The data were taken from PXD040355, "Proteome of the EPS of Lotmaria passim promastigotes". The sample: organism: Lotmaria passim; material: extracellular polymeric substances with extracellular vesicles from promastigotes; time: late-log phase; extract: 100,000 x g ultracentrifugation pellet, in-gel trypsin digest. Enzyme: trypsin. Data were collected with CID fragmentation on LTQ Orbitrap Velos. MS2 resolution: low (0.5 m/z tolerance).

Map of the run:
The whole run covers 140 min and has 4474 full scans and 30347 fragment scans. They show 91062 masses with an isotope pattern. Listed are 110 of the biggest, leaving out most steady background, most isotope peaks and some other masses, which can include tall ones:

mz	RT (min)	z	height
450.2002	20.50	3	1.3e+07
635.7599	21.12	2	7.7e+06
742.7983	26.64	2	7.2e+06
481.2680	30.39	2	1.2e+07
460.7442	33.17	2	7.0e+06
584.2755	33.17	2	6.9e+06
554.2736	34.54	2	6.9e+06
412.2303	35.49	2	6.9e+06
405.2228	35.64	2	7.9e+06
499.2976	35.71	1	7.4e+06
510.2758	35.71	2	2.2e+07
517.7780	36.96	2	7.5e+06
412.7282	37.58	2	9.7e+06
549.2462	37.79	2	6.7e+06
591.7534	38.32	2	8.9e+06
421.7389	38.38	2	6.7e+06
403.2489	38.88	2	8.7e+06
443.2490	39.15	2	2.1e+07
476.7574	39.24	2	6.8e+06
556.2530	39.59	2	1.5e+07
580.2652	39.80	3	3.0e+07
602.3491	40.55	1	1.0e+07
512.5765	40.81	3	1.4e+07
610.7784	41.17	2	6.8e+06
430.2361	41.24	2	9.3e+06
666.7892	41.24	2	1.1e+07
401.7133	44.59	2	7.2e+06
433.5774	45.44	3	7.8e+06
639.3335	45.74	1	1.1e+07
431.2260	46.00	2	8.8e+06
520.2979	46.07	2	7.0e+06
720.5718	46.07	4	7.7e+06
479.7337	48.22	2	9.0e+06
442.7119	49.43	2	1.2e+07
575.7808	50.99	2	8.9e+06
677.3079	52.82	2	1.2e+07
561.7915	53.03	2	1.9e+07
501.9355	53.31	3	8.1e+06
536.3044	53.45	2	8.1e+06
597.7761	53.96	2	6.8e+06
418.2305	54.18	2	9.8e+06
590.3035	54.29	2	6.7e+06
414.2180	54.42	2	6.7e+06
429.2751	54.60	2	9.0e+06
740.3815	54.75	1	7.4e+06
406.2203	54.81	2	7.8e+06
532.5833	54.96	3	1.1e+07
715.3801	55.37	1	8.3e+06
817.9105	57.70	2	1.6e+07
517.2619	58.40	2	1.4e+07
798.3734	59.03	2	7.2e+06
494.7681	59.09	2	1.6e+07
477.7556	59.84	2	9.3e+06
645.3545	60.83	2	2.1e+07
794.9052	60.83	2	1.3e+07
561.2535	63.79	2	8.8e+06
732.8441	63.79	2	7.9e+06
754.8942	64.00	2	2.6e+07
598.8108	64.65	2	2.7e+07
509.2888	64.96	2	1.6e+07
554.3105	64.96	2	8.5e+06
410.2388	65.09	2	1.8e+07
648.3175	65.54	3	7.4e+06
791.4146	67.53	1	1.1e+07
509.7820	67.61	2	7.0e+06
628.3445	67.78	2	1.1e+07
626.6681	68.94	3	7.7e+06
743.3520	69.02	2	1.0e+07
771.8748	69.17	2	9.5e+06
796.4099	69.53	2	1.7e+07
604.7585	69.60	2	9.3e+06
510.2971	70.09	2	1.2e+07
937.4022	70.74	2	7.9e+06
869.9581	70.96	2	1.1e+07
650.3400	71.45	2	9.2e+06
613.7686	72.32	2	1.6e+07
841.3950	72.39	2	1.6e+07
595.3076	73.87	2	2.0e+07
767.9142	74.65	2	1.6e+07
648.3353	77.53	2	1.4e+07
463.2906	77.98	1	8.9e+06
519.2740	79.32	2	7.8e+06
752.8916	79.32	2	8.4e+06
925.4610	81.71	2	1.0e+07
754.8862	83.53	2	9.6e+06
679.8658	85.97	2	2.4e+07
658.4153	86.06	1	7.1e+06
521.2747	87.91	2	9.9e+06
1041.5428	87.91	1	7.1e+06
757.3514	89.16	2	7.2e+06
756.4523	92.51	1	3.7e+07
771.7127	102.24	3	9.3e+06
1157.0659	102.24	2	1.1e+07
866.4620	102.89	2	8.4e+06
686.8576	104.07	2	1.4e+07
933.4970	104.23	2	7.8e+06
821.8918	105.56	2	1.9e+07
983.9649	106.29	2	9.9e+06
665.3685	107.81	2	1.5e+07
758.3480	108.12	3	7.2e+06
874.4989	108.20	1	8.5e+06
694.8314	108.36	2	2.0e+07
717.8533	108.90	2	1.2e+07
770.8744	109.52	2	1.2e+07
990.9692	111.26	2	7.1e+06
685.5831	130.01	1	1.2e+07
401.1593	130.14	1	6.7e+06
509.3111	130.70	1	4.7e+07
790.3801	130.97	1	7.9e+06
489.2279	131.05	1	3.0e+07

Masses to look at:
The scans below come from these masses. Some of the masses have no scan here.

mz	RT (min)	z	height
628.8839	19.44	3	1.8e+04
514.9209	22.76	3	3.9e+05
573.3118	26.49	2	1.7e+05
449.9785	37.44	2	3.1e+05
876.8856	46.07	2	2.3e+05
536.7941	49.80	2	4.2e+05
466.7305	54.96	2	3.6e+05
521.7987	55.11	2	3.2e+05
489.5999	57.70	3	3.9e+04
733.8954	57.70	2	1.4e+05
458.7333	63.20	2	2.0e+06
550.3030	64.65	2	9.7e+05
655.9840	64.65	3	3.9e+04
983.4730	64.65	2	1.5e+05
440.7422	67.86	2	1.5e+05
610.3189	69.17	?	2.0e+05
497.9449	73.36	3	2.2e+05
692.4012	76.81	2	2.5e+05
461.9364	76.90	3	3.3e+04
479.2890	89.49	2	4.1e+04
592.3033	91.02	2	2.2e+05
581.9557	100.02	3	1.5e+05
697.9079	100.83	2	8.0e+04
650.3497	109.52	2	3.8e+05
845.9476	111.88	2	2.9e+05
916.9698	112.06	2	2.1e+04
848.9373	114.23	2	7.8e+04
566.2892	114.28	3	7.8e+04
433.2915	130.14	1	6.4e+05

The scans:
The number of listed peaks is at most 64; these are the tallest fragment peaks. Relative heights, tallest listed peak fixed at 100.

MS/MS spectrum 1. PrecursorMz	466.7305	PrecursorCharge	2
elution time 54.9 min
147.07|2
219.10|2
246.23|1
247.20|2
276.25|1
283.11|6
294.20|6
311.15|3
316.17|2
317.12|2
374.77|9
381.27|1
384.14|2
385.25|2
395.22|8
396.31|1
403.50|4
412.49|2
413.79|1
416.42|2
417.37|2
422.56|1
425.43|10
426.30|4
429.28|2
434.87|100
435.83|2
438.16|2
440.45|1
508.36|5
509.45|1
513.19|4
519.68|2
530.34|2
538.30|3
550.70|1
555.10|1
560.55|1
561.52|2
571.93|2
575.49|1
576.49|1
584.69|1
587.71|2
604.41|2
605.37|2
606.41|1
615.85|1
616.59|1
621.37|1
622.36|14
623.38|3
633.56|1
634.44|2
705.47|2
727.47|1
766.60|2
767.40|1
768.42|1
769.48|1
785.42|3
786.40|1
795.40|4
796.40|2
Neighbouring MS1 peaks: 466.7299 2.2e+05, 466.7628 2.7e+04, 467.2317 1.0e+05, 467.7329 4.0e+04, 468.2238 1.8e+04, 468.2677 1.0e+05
Candidate sequences: {"M(ox)YNLTFK": "confident, 99%"}
Interpreted peaks:
294.20 y2
395.22 y3
508.36 y4
622.36 y5
785.42 y6
311.15 b2
538.30 b4
605.37 y5-NH3
283.11 a2
396.31 y3 isotope
509.45 y4 isotope
606.41 y5-NH3 isotope
623.38 y5 isotope

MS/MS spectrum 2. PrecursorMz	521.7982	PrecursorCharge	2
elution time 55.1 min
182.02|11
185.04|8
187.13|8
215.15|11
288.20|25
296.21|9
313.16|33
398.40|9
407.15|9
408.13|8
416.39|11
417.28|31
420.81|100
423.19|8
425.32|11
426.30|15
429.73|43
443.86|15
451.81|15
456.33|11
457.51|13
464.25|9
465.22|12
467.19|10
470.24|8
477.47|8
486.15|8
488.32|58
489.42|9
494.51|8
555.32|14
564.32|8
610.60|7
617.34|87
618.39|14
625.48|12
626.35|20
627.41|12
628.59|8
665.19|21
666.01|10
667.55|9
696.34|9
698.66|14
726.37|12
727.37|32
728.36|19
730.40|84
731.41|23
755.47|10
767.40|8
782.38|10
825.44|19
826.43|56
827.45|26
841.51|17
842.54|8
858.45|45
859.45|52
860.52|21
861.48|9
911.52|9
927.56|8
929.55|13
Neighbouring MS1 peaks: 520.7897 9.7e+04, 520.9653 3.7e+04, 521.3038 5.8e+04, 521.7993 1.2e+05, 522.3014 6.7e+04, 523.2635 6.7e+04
Candidate sequences: {"IAQLEAELR": "likely, 65%", "IQALEAELR": "unlikely, 10%"}
The peaks leave doubt about the order of one residue pair.
Interpreted peaks (best match):
288.20 y2
417.28 y3
488.32 y4
617.34 y5
730.40 y6
858.45 y7
429.73 y7++
929.55 y8
465.22 y8++
185.04 b2
313.16 b3
426.30 b4
555.32 b5
626.35 b6
755.47 b7
470.24 y4-H2O
911.52 y8-H2O
296.21 b3-NH3
489.42 y4 isotope
618.39 y5 isotope
731.41 y6 isotope

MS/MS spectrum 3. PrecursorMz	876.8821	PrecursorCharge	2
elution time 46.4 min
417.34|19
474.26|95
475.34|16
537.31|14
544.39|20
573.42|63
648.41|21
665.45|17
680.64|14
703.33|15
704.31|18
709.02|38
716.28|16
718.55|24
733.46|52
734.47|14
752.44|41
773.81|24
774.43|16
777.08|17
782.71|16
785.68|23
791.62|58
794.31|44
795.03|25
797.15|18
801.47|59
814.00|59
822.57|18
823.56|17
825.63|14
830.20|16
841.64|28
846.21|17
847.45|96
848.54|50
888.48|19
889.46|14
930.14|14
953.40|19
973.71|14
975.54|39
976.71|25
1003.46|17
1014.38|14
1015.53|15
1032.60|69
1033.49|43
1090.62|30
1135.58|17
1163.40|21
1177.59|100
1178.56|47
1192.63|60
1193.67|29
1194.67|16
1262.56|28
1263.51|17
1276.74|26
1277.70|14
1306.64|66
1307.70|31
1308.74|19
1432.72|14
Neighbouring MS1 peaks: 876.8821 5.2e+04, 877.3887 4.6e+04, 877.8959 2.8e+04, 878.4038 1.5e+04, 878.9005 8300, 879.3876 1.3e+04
Candidate sequences: {"GNFQNC(cam)GQNC(cam)VGLER": "confident, 99%"}
Interpreted peaks:
417.34 y3
474.26 y4
573.42 y5
733.46 y6
847.45 y7
975.54 y8
1032.60 y9
1192.63 y10
1306.64 y11
791.62 y13++
1015.53 y9-NH3
703.33 b6-H2O
704.31 b6-NH3
888.48 b8-H2O
1003.46 b9-NH3
1163.40 b10-NH3
1262.56 b11-NH3
1432.72 b13-NH3
475.34 y4 isotope
734.47 y6 isotope
848.54 y7 isotope
976.71 y8 isotope
1033.49 y9 isotope
1193.67 y10 isotope
1263.51 b11-NH3 isotope
1307.70 y11 isotope

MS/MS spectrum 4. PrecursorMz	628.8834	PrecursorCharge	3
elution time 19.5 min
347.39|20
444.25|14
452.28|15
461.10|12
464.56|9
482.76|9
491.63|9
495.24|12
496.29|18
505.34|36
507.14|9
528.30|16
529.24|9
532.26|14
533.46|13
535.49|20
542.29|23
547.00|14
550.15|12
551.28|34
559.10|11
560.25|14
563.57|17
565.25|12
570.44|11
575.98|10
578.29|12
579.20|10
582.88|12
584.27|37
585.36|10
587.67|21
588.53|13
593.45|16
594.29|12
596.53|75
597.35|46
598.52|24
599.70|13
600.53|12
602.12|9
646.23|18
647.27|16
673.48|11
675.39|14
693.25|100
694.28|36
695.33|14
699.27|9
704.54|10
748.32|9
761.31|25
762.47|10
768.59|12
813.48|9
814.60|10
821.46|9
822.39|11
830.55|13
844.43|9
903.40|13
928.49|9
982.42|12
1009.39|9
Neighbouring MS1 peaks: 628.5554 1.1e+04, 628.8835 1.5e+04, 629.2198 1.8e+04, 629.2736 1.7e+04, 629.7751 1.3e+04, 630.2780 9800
Candidate sequences: {"THC(cam)C(cam)SPC(cam)C(cam)Q(deam)PTC(cam)C(cam)R": "probable, 85%", "THC(cam)C(cam)SPC(cam)C(cam)QPTC(cam)C(cam)R with an M+1 precursor": "unlikely, 10%"}
The extra dalton could be deamidation or an isotope peak.
Interpreted peaks (best match):
495.24 y3
693.25 y5
822.39 y6
982.42 y7
491.63 y7++
559.10 b4
646.23 b5
903.40 b7
452.28 b7++
532.26 b8++
596.53 b9++ or y4
694.28 y5 isotope

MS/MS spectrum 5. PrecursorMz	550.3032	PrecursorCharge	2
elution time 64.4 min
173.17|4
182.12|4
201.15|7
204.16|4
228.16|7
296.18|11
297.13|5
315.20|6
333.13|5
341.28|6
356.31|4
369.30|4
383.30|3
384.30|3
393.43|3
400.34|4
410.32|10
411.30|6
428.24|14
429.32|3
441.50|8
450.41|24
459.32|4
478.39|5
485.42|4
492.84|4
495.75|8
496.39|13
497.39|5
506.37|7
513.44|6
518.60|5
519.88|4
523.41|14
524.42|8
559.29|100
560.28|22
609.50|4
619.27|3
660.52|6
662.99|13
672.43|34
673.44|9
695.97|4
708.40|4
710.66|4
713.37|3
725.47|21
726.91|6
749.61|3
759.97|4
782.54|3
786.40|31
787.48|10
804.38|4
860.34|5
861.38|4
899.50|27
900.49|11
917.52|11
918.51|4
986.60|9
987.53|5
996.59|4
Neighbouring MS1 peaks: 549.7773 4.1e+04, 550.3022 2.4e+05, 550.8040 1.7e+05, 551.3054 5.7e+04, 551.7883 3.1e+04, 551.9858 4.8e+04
Candidate sequences: {"LSLNLPEEGK": "confident, 98%"}
Interpreted peaks:
204.16 y2
333.13 y3
559.29 y5
672.43 y6
786.40 y7
899.50 y8
450.41 y8++
986.60 y9
201.15 b2
428.24 b4
315.20 y3-H2O
441.50 y8-H2O++
296.18 b3-H2O
410.32 b4-H2O
523.41 b5-H2O
173.17 a2
400.34 a4
429.32 b4 isotope
560.28 y5 isotope
673.44 y6 isotope
787.48 y7 isotope
900.49 y8 isotope
987.53 y9 isotope

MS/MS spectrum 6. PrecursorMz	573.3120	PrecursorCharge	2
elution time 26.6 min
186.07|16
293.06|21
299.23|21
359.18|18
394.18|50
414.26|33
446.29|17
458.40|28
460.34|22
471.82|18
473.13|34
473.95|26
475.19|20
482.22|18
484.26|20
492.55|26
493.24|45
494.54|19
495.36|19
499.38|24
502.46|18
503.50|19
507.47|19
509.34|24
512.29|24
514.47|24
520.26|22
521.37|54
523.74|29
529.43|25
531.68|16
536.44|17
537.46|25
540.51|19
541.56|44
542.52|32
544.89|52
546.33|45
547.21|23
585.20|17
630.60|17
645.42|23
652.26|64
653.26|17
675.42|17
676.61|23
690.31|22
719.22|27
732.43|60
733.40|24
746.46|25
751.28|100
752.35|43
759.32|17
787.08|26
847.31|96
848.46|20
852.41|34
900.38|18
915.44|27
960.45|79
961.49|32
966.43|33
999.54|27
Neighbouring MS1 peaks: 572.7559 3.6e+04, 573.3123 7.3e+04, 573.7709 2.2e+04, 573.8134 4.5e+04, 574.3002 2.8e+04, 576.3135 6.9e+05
Candidate sequences: {"GKLDGNSDLVK": "confident, 99%"}
Interpreted peaks:
359.18 y3
675.42 y6
732.43 y7
847.31 y8
960.45 y9
544.89 y10++
186.07 b2
299.23 b3
414.26 b4
585.20 b6
394.18 b8++
900.38 b9
999.54 b10
733.40 y7 isotope
848.46 y8 isotope
961.49 y9 isotope

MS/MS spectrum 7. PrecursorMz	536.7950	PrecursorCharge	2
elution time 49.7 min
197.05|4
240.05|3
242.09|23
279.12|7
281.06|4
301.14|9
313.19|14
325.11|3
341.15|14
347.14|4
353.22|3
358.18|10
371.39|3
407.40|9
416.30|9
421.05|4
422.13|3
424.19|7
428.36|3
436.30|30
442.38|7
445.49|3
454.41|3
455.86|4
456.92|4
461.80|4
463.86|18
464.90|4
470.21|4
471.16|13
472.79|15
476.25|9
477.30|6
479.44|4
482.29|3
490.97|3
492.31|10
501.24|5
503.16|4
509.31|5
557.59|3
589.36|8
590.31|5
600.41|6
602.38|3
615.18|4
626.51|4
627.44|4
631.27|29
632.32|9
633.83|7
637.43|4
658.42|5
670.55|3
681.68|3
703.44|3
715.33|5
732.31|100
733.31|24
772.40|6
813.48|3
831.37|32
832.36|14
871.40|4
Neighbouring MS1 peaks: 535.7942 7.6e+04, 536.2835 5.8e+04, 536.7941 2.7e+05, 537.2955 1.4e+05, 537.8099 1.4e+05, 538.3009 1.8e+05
Candidate sequences: {"AGLVTC(cam)IGGPK": "confident, 99%"}
Interpreted peaks:
301.14 y3
358.18 y4
471.16 y5
631.27 y6
732.31 y7
831.37 y8
416.30 y8++
472.79 y9++
501.24 y10++
242.09 b3
341.15 b4
602.38 b6
772.40 b8
407.40 y8-H2O++
463.86 y9-H2O++
492.31 y10-H2O++
424.19 b5-H2O
313.19 a4
632.32 y6 isotope
733.31 y7 isotope
832.36 y8 isotope

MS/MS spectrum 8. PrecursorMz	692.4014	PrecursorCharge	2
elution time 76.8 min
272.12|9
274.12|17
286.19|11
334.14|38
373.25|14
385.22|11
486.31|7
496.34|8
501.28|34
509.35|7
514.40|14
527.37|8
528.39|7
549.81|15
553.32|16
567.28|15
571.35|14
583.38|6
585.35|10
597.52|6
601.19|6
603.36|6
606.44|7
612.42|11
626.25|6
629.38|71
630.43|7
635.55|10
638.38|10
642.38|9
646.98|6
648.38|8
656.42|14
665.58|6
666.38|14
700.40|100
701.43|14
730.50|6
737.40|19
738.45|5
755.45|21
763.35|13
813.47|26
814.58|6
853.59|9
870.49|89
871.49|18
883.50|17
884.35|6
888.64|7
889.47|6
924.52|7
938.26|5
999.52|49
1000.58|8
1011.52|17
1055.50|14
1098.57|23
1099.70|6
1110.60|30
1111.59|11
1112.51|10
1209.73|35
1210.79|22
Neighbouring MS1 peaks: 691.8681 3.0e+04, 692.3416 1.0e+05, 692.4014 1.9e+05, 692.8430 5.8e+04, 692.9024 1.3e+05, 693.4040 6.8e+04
Candidate sequences: {"TAIVEGIAQQVVR": "confident, 99%"}
Interpreted peaks:
274.12 y2
373.25 y3
501.28 y4
629.38 y5
700.40 y6
813.47 y7
870.49 y8
999.52 y9
1098.57 y10
549.81 y10++
606.44 y11++
286.19 b3
385.22 b4
514.40 b5
571.35 b6
755.45 b8
883.50 b9
1011.52 b10
1110.60 b11
1209.73 b12
612.42 y5-NH3
597.52 y11-H2O++
496.34 b5-H2O
553.32 b6-H2O
666.38 b7-H2O
737.40 b8-H2O
486.31 a5
656.42 a7
630.43 y5 isotope
701.43 y6 isotope
738.45 b8-H2O isotope
814.58 y7 isotope
871.49 y8 isotope
884.35 b9 isotope
1000.58 y9 isotope
1099.70 y10 isotope
1111.59 b11 isotope
1210.79 b12 isotope

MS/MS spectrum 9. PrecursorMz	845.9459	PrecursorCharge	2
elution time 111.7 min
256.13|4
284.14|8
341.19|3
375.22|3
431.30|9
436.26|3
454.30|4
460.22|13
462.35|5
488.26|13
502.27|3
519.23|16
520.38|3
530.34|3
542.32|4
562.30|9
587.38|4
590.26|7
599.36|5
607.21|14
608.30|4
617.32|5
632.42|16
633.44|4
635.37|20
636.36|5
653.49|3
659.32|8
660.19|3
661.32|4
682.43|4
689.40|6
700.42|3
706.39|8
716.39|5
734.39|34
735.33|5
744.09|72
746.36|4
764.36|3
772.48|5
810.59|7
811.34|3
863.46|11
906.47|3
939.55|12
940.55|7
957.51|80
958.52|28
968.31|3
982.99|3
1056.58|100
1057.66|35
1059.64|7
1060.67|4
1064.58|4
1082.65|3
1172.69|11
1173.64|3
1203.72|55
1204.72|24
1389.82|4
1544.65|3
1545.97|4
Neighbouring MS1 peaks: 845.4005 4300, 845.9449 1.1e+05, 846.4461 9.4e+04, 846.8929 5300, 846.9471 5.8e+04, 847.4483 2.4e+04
Candidate sequences: {"FGPWFVEPVIGSIDK": "confident, 99%"}
Interpreted peaks:
375.22 y3
462.35 y4
519.23 y5
632.42 y6
957.51 y9
1056.58 y10
1203.72 y11
1389.82 y12
744.09 y13++
772.48 y14++
488.26 b4
635.37 b5
734.39 b6
863.46 b7
1059.64 b9
1172.69 b10
502.27 y5-NH3
810.59 y8-H2O
939.55 y9-H2O
284.14 b3-H2O
617.32 b5-H2O
716.39 b6-H2O
460.22 a4
607.21 a5
706.39 a6
520.38 y5 isotope
633.44 y6 isotope
636.36 b5 isotope
735.33 b6 isotope
958.52 y9 isotope
1057.66 y10 isotope
1060.67 b9 isotope
1173.64 b10 isotope
1204.72 y11 isotope

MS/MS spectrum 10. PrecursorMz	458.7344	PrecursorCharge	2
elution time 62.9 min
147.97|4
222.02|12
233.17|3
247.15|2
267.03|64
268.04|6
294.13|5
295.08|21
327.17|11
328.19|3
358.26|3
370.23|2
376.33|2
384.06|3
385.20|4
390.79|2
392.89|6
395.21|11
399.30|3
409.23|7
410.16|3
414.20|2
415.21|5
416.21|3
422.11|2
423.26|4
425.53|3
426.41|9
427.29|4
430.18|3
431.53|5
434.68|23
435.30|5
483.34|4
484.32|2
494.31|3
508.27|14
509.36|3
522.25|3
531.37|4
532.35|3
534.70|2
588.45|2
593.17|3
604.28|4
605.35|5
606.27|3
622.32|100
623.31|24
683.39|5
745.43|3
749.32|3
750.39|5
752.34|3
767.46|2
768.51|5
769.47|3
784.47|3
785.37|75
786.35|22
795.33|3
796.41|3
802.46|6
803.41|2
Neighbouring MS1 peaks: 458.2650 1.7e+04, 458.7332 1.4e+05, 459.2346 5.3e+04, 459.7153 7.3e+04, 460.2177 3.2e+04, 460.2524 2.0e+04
Relative to scan 1, the neutral mass is about 15.99 Da lighter. Shared peaks include scan 1's y2, y3, y4, y5 and y6. Shifted by that mass: that scan's b2 to 295.08, b4 to 522.25.
Candidate sequences: {"MYNLTFK": "confident, 99%"}
Interpreted peaks:
294.13 y2
395.21 y3
508.27 y4
622.32 y5
785.37 y6
295.08 b2
409.23 b3
522.25 b4
604.28 y5-H2O
767.46 y6-H2O
752.34 b6-H2O
267.03 a2
410.16 b3 isotope
509.36 y4 isotope
786.35 y6 isotope

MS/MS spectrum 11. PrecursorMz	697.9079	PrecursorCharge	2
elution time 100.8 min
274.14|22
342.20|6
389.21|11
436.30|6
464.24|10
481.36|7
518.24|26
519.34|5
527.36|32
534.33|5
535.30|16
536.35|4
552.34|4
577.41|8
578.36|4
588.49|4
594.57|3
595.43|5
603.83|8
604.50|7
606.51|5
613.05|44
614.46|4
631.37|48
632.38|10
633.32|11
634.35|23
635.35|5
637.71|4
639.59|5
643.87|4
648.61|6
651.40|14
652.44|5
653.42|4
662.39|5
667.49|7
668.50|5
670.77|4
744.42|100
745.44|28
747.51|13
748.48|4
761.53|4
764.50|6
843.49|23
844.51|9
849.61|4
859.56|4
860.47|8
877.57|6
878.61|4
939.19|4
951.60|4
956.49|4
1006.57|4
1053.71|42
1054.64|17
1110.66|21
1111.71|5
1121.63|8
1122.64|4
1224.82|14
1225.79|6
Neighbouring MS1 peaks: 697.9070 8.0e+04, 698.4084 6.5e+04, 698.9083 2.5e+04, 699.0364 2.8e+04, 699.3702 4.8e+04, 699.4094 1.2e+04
Candidate sequences: {"AVNGPLVILEDVR": "confident, 99%"}
Interpreted peaks:
274.14 y2
389.21 y3
518.24 y4
631.37 y5
744.42 y6
843.49 y7
956.49 y8
1053.71 y9
527.36 y9++
1110.66 y10
1224.82 y11
613.05 y11++
662.39 y12++
342.20 b4
552.34 b6
651.40 b7
764.50 b8
877.57 b9
1006.57 b10
1121.63 b11
534.33 b6-H2O
535.30 b6-NH3
633.32 b7-H2O
634.35 b7-NH3
747.51 b8-NH3
859.56 b9-H2O
860.47 b9-NH3
849.61 a9
519.34 y4 isotope
536.35 b6-NH3 isotope
632.38 y5 isotope
635.35 b7-NH3 isotope
652.44 b7 isotope
745.44 y6 isotope
748.48 b8-NH3 isotope
844.51 y7 isotope
878.61 b9 isotope
1054.64 y9 isotope
1111.71 y10 isotope
1122.64 b11 isotope
1225.79 y11 isotope

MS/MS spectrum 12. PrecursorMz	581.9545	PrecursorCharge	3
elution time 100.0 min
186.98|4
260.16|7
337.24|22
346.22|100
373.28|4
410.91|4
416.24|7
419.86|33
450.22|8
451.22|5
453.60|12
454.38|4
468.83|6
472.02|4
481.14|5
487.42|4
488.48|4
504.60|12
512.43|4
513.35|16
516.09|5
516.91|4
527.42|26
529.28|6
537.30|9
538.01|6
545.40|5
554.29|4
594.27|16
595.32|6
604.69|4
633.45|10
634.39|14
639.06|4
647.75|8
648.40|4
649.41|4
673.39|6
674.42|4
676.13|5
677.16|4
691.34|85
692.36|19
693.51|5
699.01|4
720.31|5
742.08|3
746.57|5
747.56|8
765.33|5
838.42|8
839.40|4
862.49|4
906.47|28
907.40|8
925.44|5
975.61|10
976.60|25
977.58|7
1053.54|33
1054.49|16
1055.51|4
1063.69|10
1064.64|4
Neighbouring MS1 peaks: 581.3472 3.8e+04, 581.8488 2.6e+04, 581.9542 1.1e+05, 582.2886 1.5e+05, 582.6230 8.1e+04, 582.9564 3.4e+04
Candidate sequences: {"KYDLEAWFPGSGAFR": "confident, 99%"}
Interpreted peaks:
450.22 y4
537.30 y5
594.27 y6
691.34 y7
346.22 y7++
838.42 y8
419.86 y8++
720.31 b6
906.47 b7
453.60 b7++
1053.54 b8
527.42 b8++
647.75 b11++
673.39 y7-H2O
337.24 y7-H2O++
692.36 y7 isotope
839.40 y8 isotope
907.40 b7 isotope
1054.49 b8 isotope

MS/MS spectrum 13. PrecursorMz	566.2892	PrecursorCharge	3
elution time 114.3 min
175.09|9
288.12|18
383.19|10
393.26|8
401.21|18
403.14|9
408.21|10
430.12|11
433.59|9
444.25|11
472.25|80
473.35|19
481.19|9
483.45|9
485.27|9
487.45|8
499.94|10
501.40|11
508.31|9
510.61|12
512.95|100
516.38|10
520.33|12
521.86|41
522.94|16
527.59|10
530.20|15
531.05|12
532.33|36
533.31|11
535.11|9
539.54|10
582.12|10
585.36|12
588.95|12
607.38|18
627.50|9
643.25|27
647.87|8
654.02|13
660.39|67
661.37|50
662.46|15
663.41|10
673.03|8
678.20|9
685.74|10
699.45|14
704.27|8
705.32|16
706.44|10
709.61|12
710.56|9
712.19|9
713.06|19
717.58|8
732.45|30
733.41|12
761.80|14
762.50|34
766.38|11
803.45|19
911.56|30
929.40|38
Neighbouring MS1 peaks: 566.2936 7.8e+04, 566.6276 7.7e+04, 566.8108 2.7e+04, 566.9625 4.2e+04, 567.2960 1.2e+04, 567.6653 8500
Candidate sequences: {"SSVVAYASEAAEMILR": "confident, 99%"}
Interpreted peaks:
288.12 y2
401.21 y3
532.33 y4
661.37 y5
732.45 y6
803.45 y7
627.50 y11++
444.25 b5
607.38 b6
483.45 b10++
705.32 b14++
660.39 b7-H2O
175.09 y1 or b2
383.19 b8++ or y3-H2O
761.80 b15++ or y14++
533.31 y4 isotope
662.46 y5 isotope
733.41 y6 isotope

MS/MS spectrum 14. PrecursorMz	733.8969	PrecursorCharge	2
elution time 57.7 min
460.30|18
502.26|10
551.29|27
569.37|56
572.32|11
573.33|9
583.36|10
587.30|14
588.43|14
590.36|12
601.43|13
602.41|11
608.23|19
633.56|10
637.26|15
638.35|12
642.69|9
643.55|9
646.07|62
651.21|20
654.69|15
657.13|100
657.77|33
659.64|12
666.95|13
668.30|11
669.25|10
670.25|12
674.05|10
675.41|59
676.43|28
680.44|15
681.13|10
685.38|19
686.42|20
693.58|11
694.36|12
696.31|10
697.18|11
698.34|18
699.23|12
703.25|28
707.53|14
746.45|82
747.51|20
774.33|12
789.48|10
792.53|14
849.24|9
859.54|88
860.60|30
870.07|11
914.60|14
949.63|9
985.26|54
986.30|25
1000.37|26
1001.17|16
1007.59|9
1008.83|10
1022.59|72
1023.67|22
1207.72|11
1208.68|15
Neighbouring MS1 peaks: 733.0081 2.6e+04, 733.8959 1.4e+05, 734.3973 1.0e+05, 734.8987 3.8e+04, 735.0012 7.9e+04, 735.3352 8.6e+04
Candidate sequences: {"ASTGQYIASQTVLK": "confident, 99%"}
Interpreted peaks:
460.30 y4
675.41 y6
746.45 y7
859.54 y8
1022.59 y9
698.34 y13++
608.23 b6
703.25 b7-H2O
774.33 b8-H2O
1207.72 y11 or b12
676.43 y6 isotope
747.51 y7 isotope
860.60 y8 isotope
1023.67 y9 isotope

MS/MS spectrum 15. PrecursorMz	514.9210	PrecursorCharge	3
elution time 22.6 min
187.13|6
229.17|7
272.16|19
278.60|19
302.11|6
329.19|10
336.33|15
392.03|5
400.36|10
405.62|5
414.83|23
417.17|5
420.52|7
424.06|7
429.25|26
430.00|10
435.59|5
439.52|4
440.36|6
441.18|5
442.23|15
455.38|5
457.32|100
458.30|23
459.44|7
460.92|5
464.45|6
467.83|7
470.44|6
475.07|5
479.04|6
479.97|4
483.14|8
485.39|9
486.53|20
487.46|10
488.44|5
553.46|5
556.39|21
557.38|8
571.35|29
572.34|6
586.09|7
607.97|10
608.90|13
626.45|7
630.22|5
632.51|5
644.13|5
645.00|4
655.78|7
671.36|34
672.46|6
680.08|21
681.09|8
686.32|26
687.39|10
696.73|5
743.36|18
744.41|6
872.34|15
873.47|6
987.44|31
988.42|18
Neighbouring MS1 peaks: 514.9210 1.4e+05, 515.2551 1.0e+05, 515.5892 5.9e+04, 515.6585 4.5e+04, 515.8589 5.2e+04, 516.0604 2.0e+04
Candidate sequences: {"RGDIEDGEDVGKPR": "confident, 99%"}
Interpreted peaks:
272.16 y2
400.36 y3
457.32 y4
229.17 y4++
556.39 y5
671.36 y6
336.33 y6++
429.25 y8++
607.97 y11++
329.19 b3
442.23 b4
571.35 b5
686.32 b6
743.36 b7
872.34 b8
987.44 b9
485.39 b9-H2O++
458.30 y4 isotope
557.38 y5 isotope
672.46 y6 isotope
687.39 b6 isotope
744.41 b7 isotope
873.47 b8 isotope
988.42 b9 isotope

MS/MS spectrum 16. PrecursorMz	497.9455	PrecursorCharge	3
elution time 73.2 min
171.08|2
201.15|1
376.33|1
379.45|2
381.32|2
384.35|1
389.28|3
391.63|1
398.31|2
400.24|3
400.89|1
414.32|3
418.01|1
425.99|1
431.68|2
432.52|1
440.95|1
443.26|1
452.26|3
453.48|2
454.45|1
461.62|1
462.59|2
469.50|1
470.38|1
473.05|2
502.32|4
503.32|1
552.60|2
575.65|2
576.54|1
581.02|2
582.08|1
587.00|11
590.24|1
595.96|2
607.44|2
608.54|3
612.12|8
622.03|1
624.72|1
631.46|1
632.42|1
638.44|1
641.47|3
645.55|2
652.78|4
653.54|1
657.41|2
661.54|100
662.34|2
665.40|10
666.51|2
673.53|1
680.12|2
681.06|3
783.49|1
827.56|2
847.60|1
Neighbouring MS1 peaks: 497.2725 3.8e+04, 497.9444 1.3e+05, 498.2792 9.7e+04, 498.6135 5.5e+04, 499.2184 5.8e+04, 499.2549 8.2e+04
Candidate sequences: {"GIVKDQWYILEK": "confident, 99%"}
Interpreted peaks:
389.28 y3
502.32 y4
665.40 y5
612.12 y9++
661.54 y10++
398.31 b4
641.47 b6
414.32 b7++
503.32 y4 isotope
666.51 y5 isotope

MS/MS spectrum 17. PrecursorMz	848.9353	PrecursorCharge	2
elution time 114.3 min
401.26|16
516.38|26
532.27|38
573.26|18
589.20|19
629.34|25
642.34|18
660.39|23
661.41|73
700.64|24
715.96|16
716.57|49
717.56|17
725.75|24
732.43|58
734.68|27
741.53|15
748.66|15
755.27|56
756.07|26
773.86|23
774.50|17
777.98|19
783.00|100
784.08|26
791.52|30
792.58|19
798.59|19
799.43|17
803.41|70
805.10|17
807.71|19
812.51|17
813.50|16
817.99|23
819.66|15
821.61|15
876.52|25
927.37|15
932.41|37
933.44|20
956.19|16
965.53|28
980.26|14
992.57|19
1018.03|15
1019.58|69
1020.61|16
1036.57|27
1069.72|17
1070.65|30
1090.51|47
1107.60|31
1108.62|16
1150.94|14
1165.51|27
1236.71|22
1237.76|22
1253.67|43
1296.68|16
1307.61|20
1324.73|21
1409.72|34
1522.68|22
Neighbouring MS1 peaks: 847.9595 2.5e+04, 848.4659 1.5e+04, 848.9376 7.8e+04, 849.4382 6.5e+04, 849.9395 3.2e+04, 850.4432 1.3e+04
Same neutral mass as scan 13, at another charge and at about the same time. Recurring here: that scan's y3, y4, y5, y6 and y7.
Candidate sequences: {"SSVVAYASEAAEMILR": "confident, 99%"}
Interpreted peaks:
401.26 y3
532.27 y4
661.41 y5
732.43 y6
803.41 y7
932.41 y8
1019.58 y9
1090.51 y10
1253.67 y11
1324.73 y12
965.53 b10
1036.57 b11
1165.51 b12
1296.68 b13
1409.72 b14
660.39 b7-H2O
876.52 b9-H2O
1522.68 b15 or y14
933.44 y8 isotope
1020.61 y9 isotope

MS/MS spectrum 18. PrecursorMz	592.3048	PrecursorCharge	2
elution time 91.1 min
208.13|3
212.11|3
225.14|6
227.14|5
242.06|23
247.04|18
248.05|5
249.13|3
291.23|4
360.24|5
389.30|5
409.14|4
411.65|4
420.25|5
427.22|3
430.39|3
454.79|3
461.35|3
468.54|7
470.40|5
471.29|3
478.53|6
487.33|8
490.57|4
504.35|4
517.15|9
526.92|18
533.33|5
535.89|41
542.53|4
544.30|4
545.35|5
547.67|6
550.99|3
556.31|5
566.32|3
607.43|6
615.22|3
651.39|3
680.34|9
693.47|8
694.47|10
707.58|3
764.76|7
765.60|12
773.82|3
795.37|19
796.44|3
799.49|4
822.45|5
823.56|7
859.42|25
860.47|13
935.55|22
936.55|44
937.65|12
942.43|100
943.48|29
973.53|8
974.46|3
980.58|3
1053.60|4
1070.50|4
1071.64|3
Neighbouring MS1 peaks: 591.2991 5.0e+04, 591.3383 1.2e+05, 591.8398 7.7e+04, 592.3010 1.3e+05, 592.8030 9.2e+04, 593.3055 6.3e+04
Candidate sequences: {"LQFDFLESGK": "confident, 99%"}
Interpreted peaks:
291.23 y3
420.25 y4
533.33 y5
680.34 y6
795.37 y7
942.43 y8
1070.50 y9
535.89 y9++
242.06 b2
504.35 b4
651.39 b5
980.58 b8
526.92 y9-H2O++
225.14 b2-NH3
487.33 b4-NH3
796.44 y7 isotope
943.48 y8 isotope
1071.64 y9 isotope

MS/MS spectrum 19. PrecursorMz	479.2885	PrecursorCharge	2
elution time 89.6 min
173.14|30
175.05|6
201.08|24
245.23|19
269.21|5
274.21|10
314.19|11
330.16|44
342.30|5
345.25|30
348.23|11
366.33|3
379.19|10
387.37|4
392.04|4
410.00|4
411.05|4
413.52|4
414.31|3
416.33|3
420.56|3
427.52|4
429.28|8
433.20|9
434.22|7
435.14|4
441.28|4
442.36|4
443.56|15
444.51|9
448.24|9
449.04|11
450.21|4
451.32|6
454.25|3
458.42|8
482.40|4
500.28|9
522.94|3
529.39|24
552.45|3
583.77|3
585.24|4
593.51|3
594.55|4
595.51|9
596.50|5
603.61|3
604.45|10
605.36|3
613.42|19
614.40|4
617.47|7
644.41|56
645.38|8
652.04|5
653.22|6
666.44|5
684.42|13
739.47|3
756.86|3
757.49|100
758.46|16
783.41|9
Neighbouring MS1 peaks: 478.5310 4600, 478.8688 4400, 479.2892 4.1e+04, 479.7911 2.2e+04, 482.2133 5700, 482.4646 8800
Candidate sequences: {"SLLDALAVR": "confident, 99%"}
Interpreted peaks:
175.05 y1
274.21 y2
345.25 y3
458.42 y4
529.39 y5
644.41 y6
757.49 y7
379.19 y7++
201.08 b2
314.19 b3
429.28 b4
500.28 b5
613.42 b6
684.42 b7
783.41 b8
441.28 y4-NH3
739.47 y7-H2O
666.44 b7-H2O
173.14 a2
614.40 b6 isotope
645.38 y6 isotope
758.46 y7 isotope

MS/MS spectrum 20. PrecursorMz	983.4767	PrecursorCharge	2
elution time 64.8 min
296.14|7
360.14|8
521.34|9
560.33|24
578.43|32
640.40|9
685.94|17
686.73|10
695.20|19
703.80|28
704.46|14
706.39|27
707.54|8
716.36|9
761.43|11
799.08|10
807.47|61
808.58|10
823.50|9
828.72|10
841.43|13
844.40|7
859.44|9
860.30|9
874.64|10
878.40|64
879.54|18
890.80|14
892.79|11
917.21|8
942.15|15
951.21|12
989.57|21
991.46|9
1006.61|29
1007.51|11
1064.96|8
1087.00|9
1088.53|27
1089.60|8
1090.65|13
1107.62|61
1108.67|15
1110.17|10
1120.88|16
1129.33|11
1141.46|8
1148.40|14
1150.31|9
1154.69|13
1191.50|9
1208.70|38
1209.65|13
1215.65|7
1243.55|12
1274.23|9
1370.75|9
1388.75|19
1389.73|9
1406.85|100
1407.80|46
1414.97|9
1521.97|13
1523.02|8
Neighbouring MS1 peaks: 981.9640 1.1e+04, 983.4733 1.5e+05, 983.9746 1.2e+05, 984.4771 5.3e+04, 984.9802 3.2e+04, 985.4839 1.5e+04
Candidate sequences: {"LSDEDPTTTQATQGFNIK": "confident, 99%"}
Interpreted peaks:
521.34 y4
578.43 y5
706.39 y6
807.47 y7
878.40 y8
1006.61 y9
1107.62 y10
1208.70 y11
1406.85 y13
1521.97 y14
761.43 y14++
560.33 b5
859.44 b8
1088.53 b10
989.57 y9-NH3
1090.65 y10-NH3
841.43 b8-H2O
1243.55 b12-NH3
1370.75 b13-H2O
1388.75 b13 or y13-H2O
707.54 y6 isotope
808.58 y7 isotope
879.54 y8 isotope
1007.51 y9 isotope
1108.67 y10 isotope
1209.65 y11 isotope
1407.80 y13 isotope
1523.02 y14 isotope

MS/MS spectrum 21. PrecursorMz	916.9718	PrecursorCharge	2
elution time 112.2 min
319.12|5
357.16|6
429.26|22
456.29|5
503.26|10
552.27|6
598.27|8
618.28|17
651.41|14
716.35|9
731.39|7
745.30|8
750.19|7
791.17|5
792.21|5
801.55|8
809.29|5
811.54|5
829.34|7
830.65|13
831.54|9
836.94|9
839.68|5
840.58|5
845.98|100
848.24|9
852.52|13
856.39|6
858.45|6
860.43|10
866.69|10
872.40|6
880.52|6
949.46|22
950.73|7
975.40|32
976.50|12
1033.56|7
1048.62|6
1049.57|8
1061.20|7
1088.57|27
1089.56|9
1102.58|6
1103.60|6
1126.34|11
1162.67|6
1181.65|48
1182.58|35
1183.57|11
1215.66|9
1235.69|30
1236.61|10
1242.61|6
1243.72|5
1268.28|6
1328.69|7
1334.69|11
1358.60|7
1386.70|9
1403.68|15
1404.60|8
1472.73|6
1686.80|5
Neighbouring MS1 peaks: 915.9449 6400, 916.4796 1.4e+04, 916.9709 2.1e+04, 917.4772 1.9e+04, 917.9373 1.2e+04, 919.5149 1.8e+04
Candidate sequences: {"AAPC(cam)VVFIDEIDAIGSR": "probable, 90%"}
Interpreted peaks:
319.12 y3
503.26 y5
618.28 y6
731.39 y7
860.43 y8
975.40 y9
1088.57 y10
1235.69 y11
1334.69 y12
845.98 y15++
598.27 b6
745.30 b7
858.45 b8
1102.58 b10
1215.66 b11
836.94 y15-H2O++
872.40 y16-H2O++
976.50 y9 isotope
1089.56 y10 isotope
1236.61 y11 isotope

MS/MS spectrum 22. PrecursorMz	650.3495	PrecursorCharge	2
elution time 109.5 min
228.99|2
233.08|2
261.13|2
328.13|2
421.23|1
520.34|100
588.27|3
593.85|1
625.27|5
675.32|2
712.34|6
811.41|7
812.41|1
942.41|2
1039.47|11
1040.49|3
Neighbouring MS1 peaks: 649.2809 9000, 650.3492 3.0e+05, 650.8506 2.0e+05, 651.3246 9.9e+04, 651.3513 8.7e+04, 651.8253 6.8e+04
Candidate sequences: {"LFPMVSGFFVR": "confident, 99%"}
Interpreted peaks:
421.23 y3
625.27 y5
712.34 y6
811.41 y7
942.41 y8
1039.47 y9
520.34 y9++
261.13 b2
588.27 b5
675.32 b6
233.08 a2
812.41 y7 isotope
1040.49 y9 isotope

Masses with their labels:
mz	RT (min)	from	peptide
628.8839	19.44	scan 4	THC(cam)C(cam)SPC(cam)C(cam)Q(deam)PTC(cam)C(cam)R
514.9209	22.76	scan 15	RGDIEDGEDVGKPR
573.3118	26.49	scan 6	GKLDGNSDLVK
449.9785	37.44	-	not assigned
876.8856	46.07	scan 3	GNFQNC(cam)GQNC(cam)VGLER
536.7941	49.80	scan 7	AGLVTC(cam)IGGPK
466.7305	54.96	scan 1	M(ox)YNLTFK
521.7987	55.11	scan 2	IAQLEAELR (uncertain)
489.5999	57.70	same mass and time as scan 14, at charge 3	ASTGQYIASQTVLK
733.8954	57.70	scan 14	ASTGQYIASQTVLK
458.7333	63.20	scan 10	MYNLTFK
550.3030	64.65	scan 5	LSLNLPEEGK
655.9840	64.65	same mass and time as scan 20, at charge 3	LSDEDPTTTQATQGFNIK
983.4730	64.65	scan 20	LSDEDPTTTQATQGFNIK
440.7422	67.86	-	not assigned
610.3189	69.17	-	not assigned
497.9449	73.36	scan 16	GIVKDQWYILEK
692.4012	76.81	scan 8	TAIVEGIAQQVVR
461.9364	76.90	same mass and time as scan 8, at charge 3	TAIVEGIAQQVVR
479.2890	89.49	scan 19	SLLDALAVR
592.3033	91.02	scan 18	LQFDFLESGK
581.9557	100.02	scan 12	KYDLEAWFPGSGAFR
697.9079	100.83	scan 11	AVNGPLVILEDVR
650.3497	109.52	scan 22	LFPMVSGFFVR
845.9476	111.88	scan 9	FGPWFVEPVIGSIDK
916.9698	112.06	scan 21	AAPC(cam)VVFIDEIDAIGSR
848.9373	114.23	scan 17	SSVVAYASEAAEMILR
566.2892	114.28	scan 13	SSVVAYASEAAEMILR
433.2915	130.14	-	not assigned